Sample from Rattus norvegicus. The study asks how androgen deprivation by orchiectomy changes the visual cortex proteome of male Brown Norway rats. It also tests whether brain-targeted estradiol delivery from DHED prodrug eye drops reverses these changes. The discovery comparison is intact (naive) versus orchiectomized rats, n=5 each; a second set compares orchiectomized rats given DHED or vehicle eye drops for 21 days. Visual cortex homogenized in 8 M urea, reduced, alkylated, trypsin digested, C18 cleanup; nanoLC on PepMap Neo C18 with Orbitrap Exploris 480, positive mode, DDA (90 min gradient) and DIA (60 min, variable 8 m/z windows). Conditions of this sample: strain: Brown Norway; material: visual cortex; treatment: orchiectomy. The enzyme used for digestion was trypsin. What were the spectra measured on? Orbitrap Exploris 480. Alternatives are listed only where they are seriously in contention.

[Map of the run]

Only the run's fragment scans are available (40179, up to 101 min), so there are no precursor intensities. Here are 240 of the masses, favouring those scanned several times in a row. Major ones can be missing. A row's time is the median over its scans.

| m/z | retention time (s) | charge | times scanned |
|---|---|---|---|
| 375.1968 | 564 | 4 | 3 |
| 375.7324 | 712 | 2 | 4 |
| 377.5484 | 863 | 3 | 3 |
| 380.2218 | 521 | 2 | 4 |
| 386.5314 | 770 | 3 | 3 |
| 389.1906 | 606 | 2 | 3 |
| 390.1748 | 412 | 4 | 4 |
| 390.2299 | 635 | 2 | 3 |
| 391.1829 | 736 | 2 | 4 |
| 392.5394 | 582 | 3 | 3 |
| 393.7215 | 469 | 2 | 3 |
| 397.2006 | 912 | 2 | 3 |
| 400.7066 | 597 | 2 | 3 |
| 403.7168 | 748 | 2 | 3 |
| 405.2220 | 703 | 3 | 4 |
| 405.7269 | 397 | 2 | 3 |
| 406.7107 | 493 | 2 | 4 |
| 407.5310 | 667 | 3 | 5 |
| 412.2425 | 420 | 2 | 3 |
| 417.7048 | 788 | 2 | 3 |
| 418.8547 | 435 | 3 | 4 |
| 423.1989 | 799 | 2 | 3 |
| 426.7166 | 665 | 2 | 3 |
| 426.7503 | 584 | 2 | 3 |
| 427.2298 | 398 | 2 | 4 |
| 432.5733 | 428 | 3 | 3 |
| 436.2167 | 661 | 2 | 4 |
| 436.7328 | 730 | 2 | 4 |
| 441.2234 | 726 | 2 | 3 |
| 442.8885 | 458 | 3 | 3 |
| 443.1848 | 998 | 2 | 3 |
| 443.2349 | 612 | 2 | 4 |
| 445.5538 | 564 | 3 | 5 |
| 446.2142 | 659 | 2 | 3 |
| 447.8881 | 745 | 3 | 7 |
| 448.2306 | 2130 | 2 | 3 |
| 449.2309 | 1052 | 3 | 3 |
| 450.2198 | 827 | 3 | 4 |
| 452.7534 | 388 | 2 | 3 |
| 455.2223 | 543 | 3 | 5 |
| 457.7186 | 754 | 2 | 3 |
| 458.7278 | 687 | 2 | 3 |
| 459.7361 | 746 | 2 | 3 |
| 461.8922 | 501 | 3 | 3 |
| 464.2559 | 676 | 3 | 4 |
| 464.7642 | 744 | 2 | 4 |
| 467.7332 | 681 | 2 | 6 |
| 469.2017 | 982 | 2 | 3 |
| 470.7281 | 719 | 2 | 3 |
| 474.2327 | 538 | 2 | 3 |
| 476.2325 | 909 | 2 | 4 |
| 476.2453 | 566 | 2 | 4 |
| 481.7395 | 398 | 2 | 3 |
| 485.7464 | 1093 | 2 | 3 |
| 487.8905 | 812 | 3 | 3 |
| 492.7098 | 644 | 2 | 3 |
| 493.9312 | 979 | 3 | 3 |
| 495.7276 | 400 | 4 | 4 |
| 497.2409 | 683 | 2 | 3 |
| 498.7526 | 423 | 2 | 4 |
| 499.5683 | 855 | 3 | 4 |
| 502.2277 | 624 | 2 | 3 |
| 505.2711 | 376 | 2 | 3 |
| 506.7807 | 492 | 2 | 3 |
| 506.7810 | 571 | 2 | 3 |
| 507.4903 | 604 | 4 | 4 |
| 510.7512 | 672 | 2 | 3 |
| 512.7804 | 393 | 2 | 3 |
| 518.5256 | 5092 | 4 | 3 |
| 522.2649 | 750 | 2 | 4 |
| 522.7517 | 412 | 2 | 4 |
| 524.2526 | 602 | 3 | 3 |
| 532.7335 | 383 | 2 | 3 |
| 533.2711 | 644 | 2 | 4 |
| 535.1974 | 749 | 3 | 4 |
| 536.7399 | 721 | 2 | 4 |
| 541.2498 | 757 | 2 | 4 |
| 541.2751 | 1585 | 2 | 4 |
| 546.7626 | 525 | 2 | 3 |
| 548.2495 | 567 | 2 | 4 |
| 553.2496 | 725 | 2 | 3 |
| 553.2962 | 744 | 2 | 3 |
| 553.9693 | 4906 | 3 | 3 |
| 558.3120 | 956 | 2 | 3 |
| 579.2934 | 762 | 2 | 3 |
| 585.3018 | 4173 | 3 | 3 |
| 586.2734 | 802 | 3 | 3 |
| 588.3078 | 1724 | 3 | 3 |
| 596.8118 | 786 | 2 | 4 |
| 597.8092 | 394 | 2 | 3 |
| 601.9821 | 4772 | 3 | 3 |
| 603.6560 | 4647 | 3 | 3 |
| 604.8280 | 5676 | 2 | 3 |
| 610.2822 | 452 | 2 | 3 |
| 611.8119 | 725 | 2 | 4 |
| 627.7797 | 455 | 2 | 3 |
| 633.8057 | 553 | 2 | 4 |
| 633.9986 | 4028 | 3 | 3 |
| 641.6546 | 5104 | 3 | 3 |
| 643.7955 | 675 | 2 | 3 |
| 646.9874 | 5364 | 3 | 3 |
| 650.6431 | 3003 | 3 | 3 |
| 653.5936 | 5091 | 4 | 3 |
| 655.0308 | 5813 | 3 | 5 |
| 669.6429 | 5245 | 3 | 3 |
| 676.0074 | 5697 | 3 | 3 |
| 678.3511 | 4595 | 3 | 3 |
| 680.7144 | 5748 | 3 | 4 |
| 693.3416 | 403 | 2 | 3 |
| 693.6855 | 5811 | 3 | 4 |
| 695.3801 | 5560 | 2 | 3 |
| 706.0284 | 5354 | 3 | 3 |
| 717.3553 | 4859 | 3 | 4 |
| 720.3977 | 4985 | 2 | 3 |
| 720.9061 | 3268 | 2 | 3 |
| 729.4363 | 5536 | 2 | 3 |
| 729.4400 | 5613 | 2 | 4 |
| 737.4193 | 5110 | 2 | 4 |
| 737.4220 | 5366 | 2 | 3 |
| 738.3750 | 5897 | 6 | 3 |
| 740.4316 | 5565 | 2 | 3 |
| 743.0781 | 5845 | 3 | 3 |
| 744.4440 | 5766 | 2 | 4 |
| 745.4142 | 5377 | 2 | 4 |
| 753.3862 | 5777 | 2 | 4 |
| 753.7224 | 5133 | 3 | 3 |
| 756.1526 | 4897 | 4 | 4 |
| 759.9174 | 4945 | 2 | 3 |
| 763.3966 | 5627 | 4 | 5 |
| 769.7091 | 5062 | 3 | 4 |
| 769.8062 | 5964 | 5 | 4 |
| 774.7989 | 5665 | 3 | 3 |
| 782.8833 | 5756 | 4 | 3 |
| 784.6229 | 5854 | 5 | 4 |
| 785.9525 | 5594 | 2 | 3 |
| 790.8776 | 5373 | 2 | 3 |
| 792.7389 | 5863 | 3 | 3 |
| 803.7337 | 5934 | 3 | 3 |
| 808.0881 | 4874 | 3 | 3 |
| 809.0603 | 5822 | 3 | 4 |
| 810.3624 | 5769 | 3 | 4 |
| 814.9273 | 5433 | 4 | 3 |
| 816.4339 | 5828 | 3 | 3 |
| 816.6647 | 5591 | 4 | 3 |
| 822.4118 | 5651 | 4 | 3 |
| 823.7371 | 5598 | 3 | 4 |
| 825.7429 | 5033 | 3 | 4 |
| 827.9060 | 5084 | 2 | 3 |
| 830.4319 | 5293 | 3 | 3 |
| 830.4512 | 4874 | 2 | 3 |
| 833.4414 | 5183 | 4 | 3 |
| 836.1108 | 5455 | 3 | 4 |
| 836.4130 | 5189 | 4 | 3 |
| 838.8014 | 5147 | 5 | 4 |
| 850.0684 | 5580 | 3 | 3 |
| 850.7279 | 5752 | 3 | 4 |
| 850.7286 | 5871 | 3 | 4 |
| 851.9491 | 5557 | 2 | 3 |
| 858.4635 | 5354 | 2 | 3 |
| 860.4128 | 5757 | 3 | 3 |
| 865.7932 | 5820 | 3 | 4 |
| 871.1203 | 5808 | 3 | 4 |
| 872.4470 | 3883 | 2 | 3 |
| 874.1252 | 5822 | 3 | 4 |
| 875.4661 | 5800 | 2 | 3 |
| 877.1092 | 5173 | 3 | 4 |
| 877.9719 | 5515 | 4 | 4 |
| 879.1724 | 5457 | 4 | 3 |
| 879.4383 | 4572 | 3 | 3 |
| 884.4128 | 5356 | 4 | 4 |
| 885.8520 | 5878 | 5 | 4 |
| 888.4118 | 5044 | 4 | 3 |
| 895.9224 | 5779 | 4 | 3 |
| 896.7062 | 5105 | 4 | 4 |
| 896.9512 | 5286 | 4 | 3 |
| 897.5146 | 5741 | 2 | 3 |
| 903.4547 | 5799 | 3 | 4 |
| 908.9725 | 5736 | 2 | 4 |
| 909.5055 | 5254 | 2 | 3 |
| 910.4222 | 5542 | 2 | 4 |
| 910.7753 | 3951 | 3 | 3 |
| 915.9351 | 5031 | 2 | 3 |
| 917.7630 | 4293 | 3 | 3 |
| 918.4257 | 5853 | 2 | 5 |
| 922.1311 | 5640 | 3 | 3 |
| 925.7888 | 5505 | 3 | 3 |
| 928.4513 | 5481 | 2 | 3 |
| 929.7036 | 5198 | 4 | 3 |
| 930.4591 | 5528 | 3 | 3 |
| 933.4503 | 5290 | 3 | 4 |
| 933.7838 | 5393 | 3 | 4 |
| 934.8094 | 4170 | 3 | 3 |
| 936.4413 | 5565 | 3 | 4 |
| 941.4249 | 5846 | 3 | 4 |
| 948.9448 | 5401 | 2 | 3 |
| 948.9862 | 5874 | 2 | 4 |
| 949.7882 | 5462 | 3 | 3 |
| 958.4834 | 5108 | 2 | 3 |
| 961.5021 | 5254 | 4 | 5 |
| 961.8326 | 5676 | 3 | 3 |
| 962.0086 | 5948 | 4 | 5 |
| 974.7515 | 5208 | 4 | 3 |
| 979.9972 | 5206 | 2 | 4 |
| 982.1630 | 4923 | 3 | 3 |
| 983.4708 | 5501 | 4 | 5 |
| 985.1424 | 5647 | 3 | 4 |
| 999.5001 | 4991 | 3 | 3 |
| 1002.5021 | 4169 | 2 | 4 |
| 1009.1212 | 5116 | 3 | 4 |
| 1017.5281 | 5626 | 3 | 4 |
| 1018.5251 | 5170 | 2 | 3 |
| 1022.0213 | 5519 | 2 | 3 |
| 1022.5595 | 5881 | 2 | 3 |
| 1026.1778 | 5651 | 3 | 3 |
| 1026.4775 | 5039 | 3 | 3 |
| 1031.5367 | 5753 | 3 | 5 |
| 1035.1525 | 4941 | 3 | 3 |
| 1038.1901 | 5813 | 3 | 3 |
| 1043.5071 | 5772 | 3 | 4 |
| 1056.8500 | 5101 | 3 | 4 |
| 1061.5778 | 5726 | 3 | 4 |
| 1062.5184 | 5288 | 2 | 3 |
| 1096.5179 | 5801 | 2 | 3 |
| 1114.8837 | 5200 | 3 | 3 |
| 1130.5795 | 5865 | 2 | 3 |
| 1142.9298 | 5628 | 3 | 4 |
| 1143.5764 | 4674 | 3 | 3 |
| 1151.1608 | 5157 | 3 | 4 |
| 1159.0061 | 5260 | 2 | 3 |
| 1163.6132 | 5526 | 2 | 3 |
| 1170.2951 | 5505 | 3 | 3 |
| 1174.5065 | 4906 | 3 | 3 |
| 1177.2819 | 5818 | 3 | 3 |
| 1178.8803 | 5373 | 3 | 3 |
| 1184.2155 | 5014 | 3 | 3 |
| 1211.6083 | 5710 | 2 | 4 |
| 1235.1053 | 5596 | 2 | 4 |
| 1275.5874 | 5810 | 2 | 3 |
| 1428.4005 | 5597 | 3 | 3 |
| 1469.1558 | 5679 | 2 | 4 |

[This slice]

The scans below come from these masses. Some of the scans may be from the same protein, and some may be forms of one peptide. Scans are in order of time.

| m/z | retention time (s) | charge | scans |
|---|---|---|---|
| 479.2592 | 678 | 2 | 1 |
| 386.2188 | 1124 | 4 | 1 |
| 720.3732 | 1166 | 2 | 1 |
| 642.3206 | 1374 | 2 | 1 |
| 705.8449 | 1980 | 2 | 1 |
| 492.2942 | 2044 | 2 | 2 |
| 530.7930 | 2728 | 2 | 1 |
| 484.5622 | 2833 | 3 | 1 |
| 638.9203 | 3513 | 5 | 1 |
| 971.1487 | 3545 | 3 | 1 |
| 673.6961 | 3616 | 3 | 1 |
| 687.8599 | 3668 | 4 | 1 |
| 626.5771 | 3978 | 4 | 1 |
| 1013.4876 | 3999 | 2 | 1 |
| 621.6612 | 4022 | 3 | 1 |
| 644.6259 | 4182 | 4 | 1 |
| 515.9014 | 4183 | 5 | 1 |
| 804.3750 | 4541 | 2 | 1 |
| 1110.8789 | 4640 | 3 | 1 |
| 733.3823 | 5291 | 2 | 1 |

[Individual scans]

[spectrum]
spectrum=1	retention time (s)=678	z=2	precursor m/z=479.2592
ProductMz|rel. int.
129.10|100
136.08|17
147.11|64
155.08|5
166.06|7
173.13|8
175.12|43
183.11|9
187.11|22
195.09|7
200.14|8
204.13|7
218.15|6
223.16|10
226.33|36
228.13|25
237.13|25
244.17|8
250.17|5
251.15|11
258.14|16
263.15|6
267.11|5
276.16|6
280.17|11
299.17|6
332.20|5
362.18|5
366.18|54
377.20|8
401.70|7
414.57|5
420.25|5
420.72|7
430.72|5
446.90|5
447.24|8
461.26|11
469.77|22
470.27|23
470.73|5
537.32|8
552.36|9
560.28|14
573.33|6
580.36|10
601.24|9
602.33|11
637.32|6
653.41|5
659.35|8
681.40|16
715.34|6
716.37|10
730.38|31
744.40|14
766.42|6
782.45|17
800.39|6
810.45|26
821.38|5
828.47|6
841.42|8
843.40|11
Assignments:
- y1-H2O, 129.10
- y1, 147.11
- y2-NH3, 187.11
- a2, 200.14
- y2, 204.13
- b2, 228.13
- b3, 299.17
- y5, 560.28
- y6, 659.35
- y7, 730.38
- y8-NH3, 841.42
Top candidate: VQAVNNQGK
Probability: 99%
Competing matches: none
From: Neural cell adhesion molecule L1 (L1cam, Q05695)

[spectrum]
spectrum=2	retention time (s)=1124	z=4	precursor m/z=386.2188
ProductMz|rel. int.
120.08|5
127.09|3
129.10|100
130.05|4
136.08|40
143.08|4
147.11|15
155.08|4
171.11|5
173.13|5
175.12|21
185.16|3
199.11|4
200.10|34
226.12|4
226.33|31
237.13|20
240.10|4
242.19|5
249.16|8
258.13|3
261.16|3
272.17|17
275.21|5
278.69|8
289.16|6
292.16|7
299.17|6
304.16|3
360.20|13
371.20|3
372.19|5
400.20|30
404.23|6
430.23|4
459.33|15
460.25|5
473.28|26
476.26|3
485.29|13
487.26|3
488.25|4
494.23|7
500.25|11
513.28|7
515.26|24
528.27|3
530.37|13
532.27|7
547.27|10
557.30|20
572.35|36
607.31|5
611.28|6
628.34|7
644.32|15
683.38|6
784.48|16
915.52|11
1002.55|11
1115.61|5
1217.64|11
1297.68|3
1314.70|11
Assignments:
- y1, 175.12
- y2, 272.17
- y4 2+, 278.69
- y6, 784.48
- y7, 915.52
- y8, 1002.55
- y10, 1217.64
- y11, 1314.70
Top candidate: VKPTNSMIDRKPR
Probability: 90%
Competing matches: none
From: Neural cell adhesion molecule L1 (L1cam, Q05695)

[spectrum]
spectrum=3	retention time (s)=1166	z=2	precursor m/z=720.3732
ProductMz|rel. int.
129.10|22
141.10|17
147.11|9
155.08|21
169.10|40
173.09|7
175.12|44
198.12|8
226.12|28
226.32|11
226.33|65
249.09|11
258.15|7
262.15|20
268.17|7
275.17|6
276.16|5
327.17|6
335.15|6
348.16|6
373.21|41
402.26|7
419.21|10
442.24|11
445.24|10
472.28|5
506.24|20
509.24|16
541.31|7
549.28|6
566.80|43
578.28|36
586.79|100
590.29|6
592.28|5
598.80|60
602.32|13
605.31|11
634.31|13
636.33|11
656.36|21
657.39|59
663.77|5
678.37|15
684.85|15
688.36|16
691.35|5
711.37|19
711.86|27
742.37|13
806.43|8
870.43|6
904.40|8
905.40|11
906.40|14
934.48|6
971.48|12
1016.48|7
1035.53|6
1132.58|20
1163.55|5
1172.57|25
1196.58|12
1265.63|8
Assignments:
- a2, 141.10
- b2, 169.10
- y1, 175.12
- int(PGA), 226.12
- b3, 268.17
- y3, 402.26
- y11-NH3 2+, 578.28
- y11 2+, 586.79
- y12 2+, 636.33
- y13 2+, 684.85
- precursor-H2O 2+, 711.37
- precursor-NH3 2+, 711.86
- y11, 1172.57
- b13, 1265.63
Top candidate: APVPGAQNSSEARR
Probability: 90%
Competing matches: none
From: Stomatin-like protein 2, mitochondrial (Stoml2, Q4FZT0)

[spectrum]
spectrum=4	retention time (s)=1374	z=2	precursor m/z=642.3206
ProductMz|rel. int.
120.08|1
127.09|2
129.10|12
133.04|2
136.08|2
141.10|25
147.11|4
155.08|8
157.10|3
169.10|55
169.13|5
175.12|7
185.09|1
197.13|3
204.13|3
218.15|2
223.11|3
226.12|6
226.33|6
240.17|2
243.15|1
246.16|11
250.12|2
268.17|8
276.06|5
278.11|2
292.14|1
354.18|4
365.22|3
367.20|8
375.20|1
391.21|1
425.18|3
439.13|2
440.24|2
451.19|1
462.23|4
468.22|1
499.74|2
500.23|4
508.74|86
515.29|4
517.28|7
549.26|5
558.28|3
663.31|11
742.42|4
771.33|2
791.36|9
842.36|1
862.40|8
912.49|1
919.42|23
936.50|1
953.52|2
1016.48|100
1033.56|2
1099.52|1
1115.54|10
Against scan 3, this peptide measures about 156.11 Da lighter. Shared peaks include scan 3's b2, b3 and y1. Shifted by that mass, divided by the ion's charge: that scan's y3 to 246.16 (y2 here), y11 to 1016.48 (y10 here), y11 2+ to 508.74 (y10 2+ here), y12 2+ to 558.28 (y11 2+ here).
Assignments:
- int(PG-CO), 127.09
- a2, 141.10
- int(PG), 155.08
- b2, 169.10
- int(PV-CO), 169.13
- y1, 175.12
- int(PV), 197.13
- int(PGA), 226.12
- a3, 240.17
- y2, 246.16
- b3, 268.17
- int(PGAQ), 354.18
- b4, 365.22
- y3, 375.20
- y4, 462.23
- int(PGAQN), 468.22
- y10-H2O 2+, 499.74
- y10-NH3 2+, 500.23
- y10 2+, 508.74
- y5, 549.26
- y11 2+, 558.28
- y6, 663.31
- y7, 791.36
- y8, 862.40
- y9, 919.42
- y10, 1016.48
- y11, 1115.54
Top candidate: APVPGAQNSSEAR
Probability: 99%
Competing matches: none
From: Stomatin-like protein 2, mitochondrial (Stoml2, Q4FZT0)

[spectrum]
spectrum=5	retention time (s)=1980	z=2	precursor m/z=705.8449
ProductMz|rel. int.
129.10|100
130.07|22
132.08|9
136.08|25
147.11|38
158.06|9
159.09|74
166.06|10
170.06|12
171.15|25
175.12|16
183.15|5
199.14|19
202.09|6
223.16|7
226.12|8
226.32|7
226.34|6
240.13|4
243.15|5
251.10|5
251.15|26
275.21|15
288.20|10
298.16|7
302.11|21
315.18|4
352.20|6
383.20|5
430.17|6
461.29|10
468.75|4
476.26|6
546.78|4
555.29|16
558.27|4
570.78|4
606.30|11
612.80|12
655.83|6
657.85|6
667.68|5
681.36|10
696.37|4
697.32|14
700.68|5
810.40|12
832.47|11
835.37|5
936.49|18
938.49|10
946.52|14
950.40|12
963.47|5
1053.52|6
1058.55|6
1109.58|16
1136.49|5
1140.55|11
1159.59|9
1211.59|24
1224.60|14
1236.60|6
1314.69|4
Assignments:
- y1-H2O, 129.10
- imm(Y), 136.08
- y1, 147.11
- imm(W), 159.09
- y2, 275.21
- b2, 302.11
- int(NEW), 430.17
- y3, 461.29
- y8-NH3 2+, 546.78
- y8 2+, 555.29
- int(KNEW), 558.27
- y9 2+, 612.80
- y6, 832.47
- y7, 946.52
- b7, 950.40
- y8, 1109.58
- b8, 1136.49
- y9, 1224.60
Top candidate: WDYNKNEWKK
Probability: 99%
Competing matches: none
From: Cytochrome c oxidase subunit 4 isoform 1, mitochondrial (Cox4i1, P10888)

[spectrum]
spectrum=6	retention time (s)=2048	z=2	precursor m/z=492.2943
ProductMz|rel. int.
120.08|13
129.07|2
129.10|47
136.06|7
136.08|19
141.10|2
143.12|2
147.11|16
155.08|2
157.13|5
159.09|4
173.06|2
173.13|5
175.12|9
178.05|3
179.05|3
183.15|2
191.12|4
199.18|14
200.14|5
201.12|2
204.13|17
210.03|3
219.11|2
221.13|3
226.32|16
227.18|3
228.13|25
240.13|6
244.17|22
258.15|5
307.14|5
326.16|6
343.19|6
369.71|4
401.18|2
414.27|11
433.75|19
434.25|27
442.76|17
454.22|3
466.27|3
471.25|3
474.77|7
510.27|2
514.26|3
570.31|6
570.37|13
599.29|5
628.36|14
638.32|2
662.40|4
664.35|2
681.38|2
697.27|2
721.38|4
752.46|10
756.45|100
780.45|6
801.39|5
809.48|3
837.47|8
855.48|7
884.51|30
Assignments:
- y1-H2O, 129.10
- y1, 147.11
- imm(W), 159.09
- a2, 200.14
- y2, 204.13
- b2, 228.13
- int(WR), 343.19
- y4, 414.27
- y7-NH3 2+, 434.25
- y7 2+, 442.76
- int(QWR), 471.25
- b4, 570.31
- y5, 570.37
- a6, 752.46
- y6, 756.45
- b6, 780.45
- a7, 809.48
- b7, 837.47
- y7, 884.51
Top candidate: VQWRPLGK
Probability: 99%
Competing matches: none
From: Neural cell adhesion molecule L1 (L1cam, Q05695)

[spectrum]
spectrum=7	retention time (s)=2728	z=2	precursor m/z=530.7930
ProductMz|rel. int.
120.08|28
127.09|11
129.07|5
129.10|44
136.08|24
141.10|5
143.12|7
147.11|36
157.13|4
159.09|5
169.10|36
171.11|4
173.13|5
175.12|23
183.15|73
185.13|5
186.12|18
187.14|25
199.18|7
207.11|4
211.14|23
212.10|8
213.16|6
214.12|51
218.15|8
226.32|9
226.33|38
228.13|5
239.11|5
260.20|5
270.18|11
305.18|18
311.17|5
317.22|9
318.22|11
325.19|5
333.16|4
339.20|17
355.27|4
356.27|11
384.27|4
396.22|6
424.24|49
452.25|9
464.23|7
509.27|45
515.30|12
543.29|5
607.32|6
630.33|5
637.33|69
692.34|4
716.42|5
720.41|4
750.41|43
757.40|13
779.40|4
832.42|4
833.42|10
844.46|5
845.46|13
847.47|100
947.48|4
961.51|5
Assignments:
- imm(F), 120.08
- y1-H2O, 129.10
- y1, 147.11
- int(PI-CO), 183.15
- a2, 186.12
- int(PI), 211.14
- int(NP), 212.10
- b2, 214.12
- y2, 218.15
- y3, 305.18
- b3, 311.17
- int(NPI), 325.19
- int(QGF), 333.16
- int(PIQ), 339.20
- int(PIQG), 396.22
- y8 2+, 424.24
- y4, 452.25
- y5, 509.27
- int(PIQGF), 543.29
- int(PIQGFS), 630.33
- y6, 637.33
- y7, 750.41
- y8, 847.47
- y9, 961.51
Top candidate: VNPIQGFSAK
Probability: 99%
Competing matches: none
From: Cytochrome c oxidase subunit 4 isoform 1, mitochondrial (Cox4i1, P10888)

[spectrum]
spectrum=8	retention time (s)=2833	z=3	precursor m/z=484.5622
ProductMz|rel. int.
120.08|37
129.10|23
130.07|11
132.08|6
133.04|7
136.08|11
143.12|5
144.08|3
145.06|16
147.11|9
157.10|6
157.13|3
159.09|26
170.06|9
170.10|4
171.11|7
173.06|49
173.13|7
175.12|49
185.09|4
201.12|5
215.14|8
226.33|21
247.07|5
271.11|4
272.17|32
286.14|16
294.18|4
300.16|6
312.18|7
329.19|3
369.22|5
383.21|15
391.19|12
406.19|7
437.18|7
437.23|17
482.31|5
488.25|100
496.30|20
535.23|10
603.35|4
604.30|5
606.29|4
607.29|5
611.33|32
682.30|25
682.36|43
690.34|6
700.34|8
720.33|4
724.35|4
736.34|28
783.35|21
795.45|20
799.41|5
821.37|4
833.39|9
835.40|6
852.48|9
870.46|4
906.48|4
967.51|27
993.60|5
Assignments:
- imm(W), 159.09
- y1, 175.12
- y3, 391.19
- int(HPSD), 437.18
- b3, 437.23
- y4, 488.25
- b6, 736.34
- b7, 833.39
Top candidate: WLHPSDPMPTDR
Probability: 99%
Competing matches: none
From: Neural cell adhesion molecule L1 (L1cam, Q05695)
Another precursor seems to contribute: WTFEAC[+57.0215]R/2 at m/z 485.22, with y3 406.19, y4 535.23, y5 682.30, y6 783.35

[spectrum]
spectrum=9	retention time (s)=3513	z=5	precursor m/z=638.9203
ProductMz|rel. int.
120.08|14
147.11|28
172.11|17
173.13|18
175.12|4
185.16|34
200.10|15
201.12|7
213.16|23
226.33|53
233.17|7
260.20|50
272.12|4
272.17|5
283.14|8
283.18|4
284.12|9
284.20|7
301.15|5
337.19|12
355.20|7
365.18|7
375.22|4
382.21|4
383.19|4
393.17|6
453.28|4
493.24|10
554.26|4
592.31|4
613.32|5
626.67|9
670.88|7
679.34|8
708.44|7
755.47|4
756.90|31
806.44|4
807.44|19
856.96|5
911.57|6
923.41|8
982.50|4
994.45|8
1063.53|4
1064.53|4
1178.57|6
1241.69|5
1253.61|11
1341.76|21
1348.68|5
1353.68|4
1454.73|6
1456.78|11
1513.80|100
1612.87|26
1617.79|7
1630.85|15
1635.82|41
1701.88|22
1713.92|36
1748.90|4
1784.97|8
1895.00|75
Assignments:
- imm(F), 120.08
- y1, 175.12
- a2, 233.17
- y5, 613.32
Top candidate: IFEGVLESHAKPESSKPAPDWGSQGPFHR
Probability: 60%
Competing matches: none
From: HCLS1-associated protein X-1 (Hax1, Q7TSE9), if the peptide is right
Another precursor seems to contribute: IVAPGKGILAADESVGSMAK/3 at m/z 638.68, with y1 147.11, b2 213.16, b3 284.20, y5 493.24, y6 592.31, y7 679.34, y9 923.41, y10 994.45, y12 1178.57, y14 1348.68, y17 1630.85, y18 1701.88

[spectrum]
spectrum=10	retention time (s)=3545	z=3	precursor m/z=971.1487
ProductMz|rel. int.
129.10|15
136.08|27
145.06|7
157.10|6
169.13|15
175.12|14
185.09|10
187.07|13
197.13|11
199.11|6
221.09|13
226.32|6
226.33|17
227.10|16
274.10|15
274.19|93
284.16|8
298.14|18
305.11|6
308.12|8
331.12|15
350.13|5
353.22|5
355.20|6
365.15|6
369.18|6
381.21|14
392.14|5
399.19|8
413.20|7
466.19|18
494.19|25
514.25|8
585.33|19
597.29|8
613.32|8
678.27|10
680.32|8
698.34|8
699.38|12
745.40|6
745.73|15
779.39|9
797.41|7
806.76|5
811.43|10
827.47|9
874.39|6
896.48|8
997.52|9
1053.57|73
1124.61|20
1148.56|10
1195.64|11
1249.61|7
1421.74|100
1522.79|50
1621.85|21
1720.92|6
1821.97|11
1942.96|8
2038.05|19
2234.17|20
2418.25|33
Assignments:
- imm(Y), 136.08
- int(GS), 145.06
- int(PS-CO), 157.10
- int(PV-CO), 169.13
- y1, 175.12
- int(PS), 185.09
- int(GE), 187.07
- int(PV), 197.13
- int(TP), 199.11
- b2, 221.09
- int(EP), 227.10
- int(SGE), 274.10
- y2, 274.19
- int(SPV), 284.16
- int(PEA), 298.14
- b3, 308.12
- int(GSGE), 331.12
- int(PEK), 355.20
- b4, 365.15
- int(PEAA), 369.18
- int(PSPV), 381.21
- int(TPEA), 399.19
- int(PVSE), 413.20
- a5, 466.19
- b5, 494.19
- int(PVSET), 514.25
- y5, 585.33
- int(PSPVSE), 597.29
- int(PVSETV), 613.32
- b7, 678.27
- y6, 699.38
- y15 2+, 811.43
- y7, 827.47
- b9, 874.39
- y9, 1053.57
- y10, 1124.61
- y11, 1195.64
- y13, 1421.74
- y14, 1522.79
- y15, 1621.85
- y16, 1720.92
- y17, 1821.97
- y19, 2038.05
- y21, 2234.17
- y23, 2418.25
Top candidate: YGSGEPSPVSETVVTPEAAPEKNPVDVR
Probability: 99%
Competing matches: none
From: a variant or close relative of Neural cell adhesion molecule L1 (L1cam, Q05695)

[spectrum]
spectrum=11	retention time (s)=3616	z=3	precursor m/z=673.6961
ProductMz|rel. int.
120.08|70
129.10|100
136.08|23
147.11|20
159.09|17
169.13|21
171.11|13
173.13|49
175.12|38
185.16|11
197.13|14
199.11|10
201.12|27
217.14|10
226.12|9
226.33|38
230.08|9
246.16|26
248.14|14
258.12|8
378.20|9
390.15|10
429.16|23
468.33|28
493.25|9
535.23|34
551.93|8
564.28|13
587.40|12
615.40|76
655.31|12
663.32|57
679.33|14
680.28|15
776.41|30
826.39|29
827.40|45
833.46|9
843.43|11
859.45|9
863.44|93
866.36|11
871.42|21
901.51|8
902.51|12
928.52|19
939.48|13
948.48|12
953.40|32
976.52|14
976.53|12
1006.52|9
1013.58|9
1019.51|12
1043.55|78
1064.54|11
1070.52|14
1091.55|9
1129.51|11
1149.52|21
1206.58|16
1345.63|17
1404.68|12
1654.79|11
Assignments:
- imm(F), 120.08
- int(PT-CO), 171.11
- y1, 175.12
- int(PT), 199.11
- y2, 246.16
- int(PTDD), 429.16
- b4, 468.33
- y4, 535.23
- a5, 587.40
- b5, 615.40
- y5, 663.32
- y6, 776.41
- y7, 863.44
- y8, 976.52
- b9, 1043.55
- y9, 1091.55
- y10, 1206.58
- y12, 1404.68
Top candidate: RLVVFPTDDISLKC[+57.0215]EAR
Probability: 99%
Competing matches: none
From: Neural cell adhesion molecule L1 (L1cam, Q05695)
Another precursor seems to contribute: SIQADGLVWGSSK/2 at m/z 674.35, with y1 147.11, b2 201.12, y4 378.20, y5 564.28, y9 948.48, y10 1019.51

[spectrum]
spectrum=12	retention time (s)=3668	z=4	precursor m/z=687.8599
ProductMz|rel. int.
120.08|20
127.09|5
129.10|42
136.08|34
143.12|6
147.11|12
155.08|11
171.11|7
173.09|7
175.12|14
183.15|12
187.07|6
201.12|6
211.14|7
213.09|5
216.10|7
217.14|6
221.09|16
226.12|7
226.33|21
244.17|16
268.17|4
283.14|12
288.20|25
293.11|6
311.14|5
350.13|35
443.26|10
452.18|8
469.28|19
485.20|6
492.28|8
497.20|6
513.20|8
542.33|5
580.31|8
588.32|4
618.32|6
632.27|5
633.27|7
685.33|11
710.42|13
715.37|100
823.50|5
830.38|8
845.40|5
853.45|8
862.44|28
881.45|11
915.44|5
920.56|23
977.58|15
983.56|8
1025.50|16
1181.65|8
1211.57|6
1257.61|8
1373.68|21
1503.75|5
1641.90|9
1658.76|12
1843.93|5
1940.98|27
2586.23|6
Assignments:
- y1-H2O, 129.10
- y1, 147.11
- y2, 244.17
- y4, 469.28
- y5-NH3, 580.31
- y6, 710.42
- y7, 823.50
- y8, 920.56
- y9, 977.58
- b11, 1257.61
- b15, 1658.76
Top candidate: AREDKDLDSQVSQEGLGPLLQPQPK
Probability: 90%
Competing matches: none
From: HCLS1-associated protein X-1 (Hax1, Q7TSE9)

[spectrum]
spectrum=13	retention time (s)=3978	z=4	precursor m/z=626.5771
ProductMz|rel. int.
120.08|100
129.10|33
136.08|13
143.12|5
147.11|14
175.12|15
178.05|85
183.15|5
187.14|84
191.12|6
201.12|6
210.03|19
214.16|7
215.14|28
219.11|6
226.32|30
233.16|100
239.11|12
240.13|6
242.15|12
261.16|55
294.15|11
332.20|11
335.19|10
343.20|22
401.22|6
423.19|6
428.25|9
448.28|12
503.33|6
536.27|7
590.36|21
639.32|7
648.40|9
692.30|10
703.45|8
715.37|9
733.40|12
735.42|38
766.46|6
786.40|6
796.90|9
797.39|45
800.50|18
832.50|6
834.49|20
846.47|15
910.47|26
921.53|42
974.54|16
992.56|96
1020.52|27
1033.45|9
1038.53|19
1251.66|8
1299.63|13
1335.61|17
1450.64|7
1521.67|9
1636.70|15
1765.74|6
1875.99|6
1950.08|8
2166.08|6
Assignments:
- imm(F), 120.08
- y1, 175.12
- b2, 239.11
- y4, 503.33
- y5, 590.36
- y6, 703.45
- y7, 800.50
Top candidate: THTMLGTEEEKLFDAPLSISKR
Probability: 90%
Competing matches: none
From: WASH complex subunit 1 (Washc1, B2RYF7)
Another precursor seems to contribute: FLASVSTVLTSK/2 at m/z 626.86, with y1 147.11, b2 261.16, b3 332.20, y3 335.19, y4 448.28, y6 648.40, y7 735.42, y8 834.49, y9 921.53, y10 992.56

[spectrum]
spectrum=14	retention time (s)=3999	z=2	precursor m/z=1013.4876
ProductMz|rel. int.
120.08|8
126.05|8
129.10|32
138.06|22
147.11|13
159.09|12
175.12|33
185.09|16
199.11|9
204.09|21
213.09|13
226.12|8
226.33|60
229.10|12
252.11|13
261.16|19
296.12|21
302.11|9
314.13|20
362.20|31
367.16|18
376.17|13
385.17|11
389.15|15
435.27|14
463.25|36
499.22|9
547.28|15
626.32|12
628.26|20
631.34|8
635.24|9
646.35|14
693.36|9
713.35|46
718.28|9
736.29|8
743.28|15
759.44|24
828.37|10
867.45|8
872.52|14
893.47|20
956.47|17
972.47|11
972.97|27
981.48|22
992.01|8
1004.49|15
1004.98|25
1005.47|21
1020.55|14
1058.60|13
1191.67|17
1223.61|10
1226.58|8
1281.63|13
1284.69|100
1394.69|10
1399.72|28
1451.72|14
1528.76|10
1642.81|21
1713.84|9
Assignments:
- imm(F), 120.08
- y1, 175.12
- y3, 435.27
- y4-NH3, 547.28
- y5, 693.36
- y7, 893.47
- precursor-CH4SO 2+, 981.48
- y10, 1191.67
Top candidate: QM[+15.9949]DTNNDGKLSLEEFIR
Probability: 90%
Competing matches: none
From: Neuron-specific calcium-binding protein hippocalcin (Hpca, P84076)

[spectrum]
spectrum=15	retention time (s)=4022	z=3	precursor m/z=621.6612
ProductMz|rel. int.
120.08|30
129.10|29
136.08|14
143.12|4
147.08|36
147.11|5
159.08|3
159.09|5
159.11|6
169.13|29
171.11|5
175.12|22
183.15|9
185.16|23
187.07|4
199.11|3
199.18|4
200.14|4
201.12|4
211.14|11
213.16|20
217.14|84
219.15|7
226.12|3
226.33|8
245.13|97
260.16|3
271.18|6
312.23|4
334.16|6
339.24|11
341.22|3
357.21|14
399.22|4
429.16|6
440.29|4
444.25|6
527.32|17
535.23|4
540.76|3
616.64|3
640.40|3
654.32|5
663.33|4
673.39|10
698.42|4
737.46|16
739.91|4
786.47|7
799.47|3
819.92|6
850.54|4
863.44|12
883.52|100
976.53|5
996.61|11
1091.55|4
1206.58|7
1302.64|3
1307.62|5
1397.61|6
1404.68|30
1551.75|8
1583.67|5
Relative to scan 11, this peptide measures about 156.10 Da lighter. The peaks in common include that scan's y1, y4, y5, y7, y8, y9, y10 and y12. Shifted by that mass: scan 11's b4 to 312.23 (b3 here).
Assignments:
- imm(F), 120.08
- y1, 175.12
- a2, 185.16
- b2, 213.16
- b3, 312.23
- int(PTDD), 429.16
- y4, 535.23
- y11 2+, 654.32
- y5, 663.33
- y7, 863.44
- y8, 976.53
- y9, 1091.55
- y10, 1206.58
- y11, 1307.62
- y12, 1404.68
- y13, 1551.75
Top candidate: LVVFPTDDISLKC[+57.0215]EAR
Probability: 99%
Competing matches: none
From: Neural cell adhesion molecule L1 (L1cam, Q05695)
Another precursor seems to contribute: IMIPLKTSPLQ/2 at m/z 620.87, with y1 147.08, b2 245.13, y2 260.16, y3 357.21, y4 444.25, y6 673.39, y7 786.47, y8 883.52, y9 996.61

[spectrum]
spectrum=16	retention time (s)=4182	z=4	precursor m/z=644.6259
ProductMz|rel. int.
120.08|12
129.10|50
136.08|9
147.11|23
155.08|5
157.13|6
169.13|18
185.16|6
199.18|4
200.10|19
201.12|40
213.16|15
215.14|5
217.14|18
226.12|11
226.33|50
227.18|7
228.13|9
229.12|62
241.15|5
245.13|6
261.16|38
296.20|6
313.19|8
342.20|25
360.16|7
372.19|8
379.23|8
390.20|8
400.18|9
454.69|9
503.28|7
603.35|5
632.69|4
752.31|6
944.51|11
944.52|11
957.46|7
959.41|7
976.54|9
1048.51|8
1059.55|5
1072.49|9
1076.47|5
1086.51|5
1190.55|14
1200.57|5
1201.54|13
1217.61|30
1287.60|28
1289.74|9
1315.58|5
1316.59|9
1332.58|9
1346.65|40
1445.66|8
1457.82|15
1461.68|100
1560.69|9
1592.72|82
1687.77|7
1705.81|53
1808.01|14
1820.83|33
Assignments:
- y1-H2O, 129.10
- y1, 147.11
- b2, 200.10
- y6 3+, 261.16
- b3, 313.19
- y16 3+, 603.35
- y18 2+, 976.54
- y12, 1457.82
- y16, 1808.01
Top candidate: AQLLVVGSPGPVPHLELSDRHLLK
Probability: 90%
Competing matches: none
From: Neural cell adhesion molecule L1 (L1cam, Q05695)
Another precursor seems to contribute: LDLMDEGTDARDVLENK/3 at m/z 645.31, with b2 229.12, b3 342.20, y3 390.20, y4 503.28, y8 944.52, y9 1059.55, y11 1217.61, b12 1332.58, y12 1346.65, y13 1461.68, y14 1592.72, y15 1705.81, y16 1820.83

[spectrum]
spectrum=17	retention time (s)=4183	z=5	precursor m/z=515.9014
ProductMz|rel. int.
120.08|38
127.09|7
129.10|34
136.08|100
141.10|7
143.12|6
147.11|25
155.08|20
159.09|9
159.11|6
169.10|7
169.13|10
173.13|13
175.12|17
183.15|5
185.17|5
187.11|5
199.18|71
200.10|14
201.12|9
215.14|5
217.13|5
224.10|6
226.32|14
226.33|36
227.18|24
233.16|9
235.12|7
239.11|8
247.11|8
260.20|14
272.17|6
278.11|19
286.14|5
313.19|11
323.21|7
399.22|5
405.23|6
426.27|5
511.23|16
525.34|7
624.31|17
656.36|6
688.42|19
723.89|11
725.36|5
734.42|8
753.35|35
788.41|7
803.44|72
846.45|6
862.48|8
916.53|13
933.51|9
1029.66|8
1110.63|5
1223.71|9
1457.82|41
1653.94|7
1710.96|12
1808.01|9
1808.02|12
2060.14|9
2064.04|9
The same neutral mass as scan 16, at another charge and at about the same time. Shared peaks include that scan's b2, b3, y1, y12 and y16.
Assignments:
- y1-H2O, 129.10
- y1, 147.11
- b2, 200.10
- y2, 260.20
- b3, 313.19
- b4, 426.27
- b5, 525.34
- y9, 1110.63
- y10, 1223.71
- y12, 1457.82
- y14, 1653.94
- y15, 1710.96
- y16, 1808.02
Top candidate: AQLLVVGSPGPVPHLELSDRHLLK
Probability: 99%
Competing matches: none
From: Neural cell adhesion molecule L1 (L1cam, Q05695)
Another precursor seems to contribute: IIDGLLVMR/2 at m/z 515.31, with y1 175.12, b2 227.18, b4 399.22, y3 405.23, y6 688.42, y7 803.44, y8 916.53

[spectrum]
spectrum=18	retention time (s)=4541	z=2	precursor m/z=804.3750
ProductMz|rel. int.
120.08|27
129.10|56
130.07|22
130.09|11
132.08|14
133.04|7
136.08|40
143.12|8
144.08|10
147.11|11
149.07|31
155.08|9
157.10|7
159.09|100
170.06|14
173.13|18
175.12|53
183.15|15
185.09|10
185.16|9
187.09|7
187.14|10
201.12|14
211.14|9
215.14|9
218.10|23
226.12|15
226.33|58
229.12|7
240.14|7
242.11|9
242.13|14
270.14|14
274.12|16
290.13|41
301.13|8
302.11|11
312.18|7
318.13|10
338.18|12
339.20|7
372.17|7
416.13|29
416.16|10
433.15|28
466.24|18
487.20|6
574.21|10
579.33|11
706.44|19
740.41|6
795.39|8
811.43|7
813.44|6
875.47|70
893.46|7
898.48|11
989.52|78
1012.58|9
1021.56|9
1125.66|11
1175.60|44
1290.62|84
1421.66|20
Assignments:
- imm(Y), 136.08
- imm(W), 159.09
- y1, 175.12
- int(PQ), 226.12
- int(DW-CO), 274.12
- a2, 290.13
- int(WN), 301.13
- int(DW), 302.11
- b2, 318.13
- y2, 338.18
- int(PQI), 339.20
- int(WNA), 372.17
- int(DWN), 416.16
- b3, 433.15
- y3, 466.24
- int(DWNA), 487.20
- y4, 579.33
- y7, 875.47
- y8, 989.52
- y9, 1175.60
- y10, 1290.62
- y11, 1421.66
Top candidate: WMDWNAPQIQYR
Probability: 99%
Competing matches: none
From: Neural cell adhesion molecule L1 (L1cam, Q05695)

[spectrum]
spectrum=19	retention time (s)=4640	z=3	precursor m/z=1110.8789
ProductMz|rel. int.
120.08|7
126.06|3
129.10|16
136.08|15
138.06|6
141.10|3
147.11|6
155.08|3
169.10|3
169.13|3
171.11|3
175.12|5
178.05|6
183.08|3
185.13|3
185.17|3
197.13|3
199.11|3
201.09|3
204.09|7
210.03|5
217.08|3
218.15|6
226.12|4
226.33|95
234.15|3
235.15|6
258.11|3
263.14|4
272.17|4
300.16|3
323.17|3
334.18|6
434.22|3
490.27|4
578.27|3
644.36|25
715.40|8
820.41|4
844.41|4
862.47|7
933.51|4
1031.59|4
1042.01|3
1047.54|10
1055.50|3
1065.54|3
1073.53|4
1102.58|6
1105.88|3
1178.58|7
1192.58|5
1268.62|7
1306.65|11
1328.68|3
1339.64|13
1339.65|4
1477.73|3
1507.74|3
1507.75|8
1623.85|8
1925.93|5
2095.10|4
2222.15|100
Assignments:
- imm(F), 120.08
- y1-H2O, 129.10
- imm(Y), 136.08
- y1, 147.11
- y2, 218.15
- a2, 235.15
- int(AAD), 258.11
- b2, 263.14
- b3, 334.18
- y4, 434.22
- b10 2+, 578.27
- y6, 644.36
- y7, 715.40
- b16-H2O 2+, 844.41
- y8, 862.47
- y9, 933.51
- y10, 1047.54
- y11, 1178.58
- b11, 1268.62
- y13, 1306.65
- b12, 1339.64
- b14, 1507.74
- b18, 1925.93
Top candidate: VYAADPYHHTLAPAPTYGVGAMNAFAPLTDAK
Probability: 99%
Competing matches: none
From: RNA binding protein fox-1 homolog 1 (Rbfox1, A0A8I5ZK82)

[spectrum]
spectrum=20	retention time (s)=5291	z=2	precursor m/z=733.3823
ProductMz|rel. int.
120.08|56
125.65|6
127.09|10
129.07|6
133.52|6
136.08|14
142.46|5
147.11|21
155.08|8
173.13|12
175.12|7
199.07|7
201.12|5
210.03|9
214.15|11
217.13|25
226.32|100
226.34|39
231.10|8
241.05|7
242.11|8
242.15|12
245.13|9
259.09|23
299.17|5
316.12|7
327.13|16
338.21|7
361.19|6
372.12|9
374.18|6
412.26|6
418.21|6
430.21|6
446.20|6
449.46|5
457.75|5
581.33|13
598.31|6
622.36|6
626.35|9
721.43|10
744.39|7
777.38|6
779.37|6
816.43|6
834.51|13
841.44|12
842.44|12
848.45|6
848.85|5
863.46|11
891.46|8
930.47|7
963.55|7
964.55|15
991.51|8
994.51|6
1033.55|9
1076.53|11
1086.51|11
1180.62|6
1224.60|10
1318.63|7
Assignments:
- imm(Y), 136.08
- y1, 147.11
- a2, 231.10
- b2, 259.09
- b3-H2O, 372.12
- y5, 622.36
- y6, 721.43
- y7, 834.51
- y8, 963.55
Top candidate: EEMLEIVQAIYK
Probability: 85%
Competing matches: none
From: Neuron-specific calcium-binding protein hippocalcin (Hpca, P84076)

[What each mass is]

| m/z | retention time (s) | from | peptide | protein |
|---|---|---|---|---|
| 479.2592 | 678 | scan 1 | VQAVNNQGK | L1cam |
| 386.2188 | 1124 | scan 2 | VKPTNSMIDRKPR | L1cam |
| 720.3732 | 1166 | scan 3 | APVPGAQNSSEARR | Stoml2 |
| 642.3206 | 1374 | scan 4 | APVPGAQNSSEAR | Stoml2 |
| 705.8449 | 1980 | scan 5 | WDYNKNEWKK | Cox4i1 |
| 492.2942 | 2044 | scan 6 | VQWRPLGK | L1cam |
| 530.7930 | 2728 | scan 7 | VNPIQGFSAK | Cox4i1 |
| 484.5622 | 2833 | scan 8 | WLHPSDPMPTDR | L1cam |
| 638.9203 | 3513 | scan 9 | IFEGVLESHAKPESSKPAPDWGSQGPFHR (uncertain) | Hax1, if the peptide is right |
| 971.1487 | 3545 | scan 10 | YGSGEPSPVSETVVTPEAAPEKNPVDVR | a variant or close relative of L1cam |
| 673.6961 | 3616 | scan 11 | RLVVFPTDDISLKC[+57.0215]EAR | L1cam |
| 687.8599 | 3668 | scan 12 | AREDKDLDSQVSQEGLGPLLQPQPK | Hax1 |
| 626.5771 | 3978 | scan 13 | THTMLGTEEEKLFDAPLSISKR | Washc1 |
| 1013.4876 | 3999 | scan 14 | QM[+15.9949]DTNNDGKLSLEEFIR | Hpca |
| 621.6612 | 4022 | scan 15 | LVVFPTDDISLKC[+57.0215]EAR | L1cam |
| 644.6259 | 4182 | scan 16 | AQLLVVGSPGPVPHLELSDRHLLK | L1cam |
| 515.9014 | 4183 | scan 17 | AQLLVVGSPGPVPHLELSDRHLLK | L1cam |
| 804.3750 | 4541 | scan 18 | WMDWNAPQIQYR | L1cam |
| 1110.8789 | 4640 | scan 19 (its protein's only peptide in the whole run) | VYAADPYHHTLAPAPTYGVGAMNAFAPLTDAK | Rbfox1 (rests on one peptide) |
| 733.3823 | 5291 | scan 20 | EEMLEIVQAIYK | Hpca |

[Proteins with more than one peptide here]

- Scans 1, 2, 6, 8, 10, 11, 15, 16, 17 and 18: 9 peptides of Neural cell adhesion molecule L1 (L1cam, Q05695) or of its close relatives.
- Scans 3 and 4: 2 peptides of Stomatin-like protein 2, mitochondrial (Stoml2, Q4FZT0). These scans cover residues 322-335 of its 353 residues.
- Scans 5 and 7: 2 peptides of Cytochrome c oxidase subunit 4 isoform 1, mitochondrial (Cox4i1, P10888). These scans cover residues 150-169 of its 169 residues.
- Scans 14 and 20: 2 peptides of Neuron-specific calcium-binding protein hippocalcin (Hpca, P84076). These scans cover residues 119-130 and 155-171 of its 193 residues.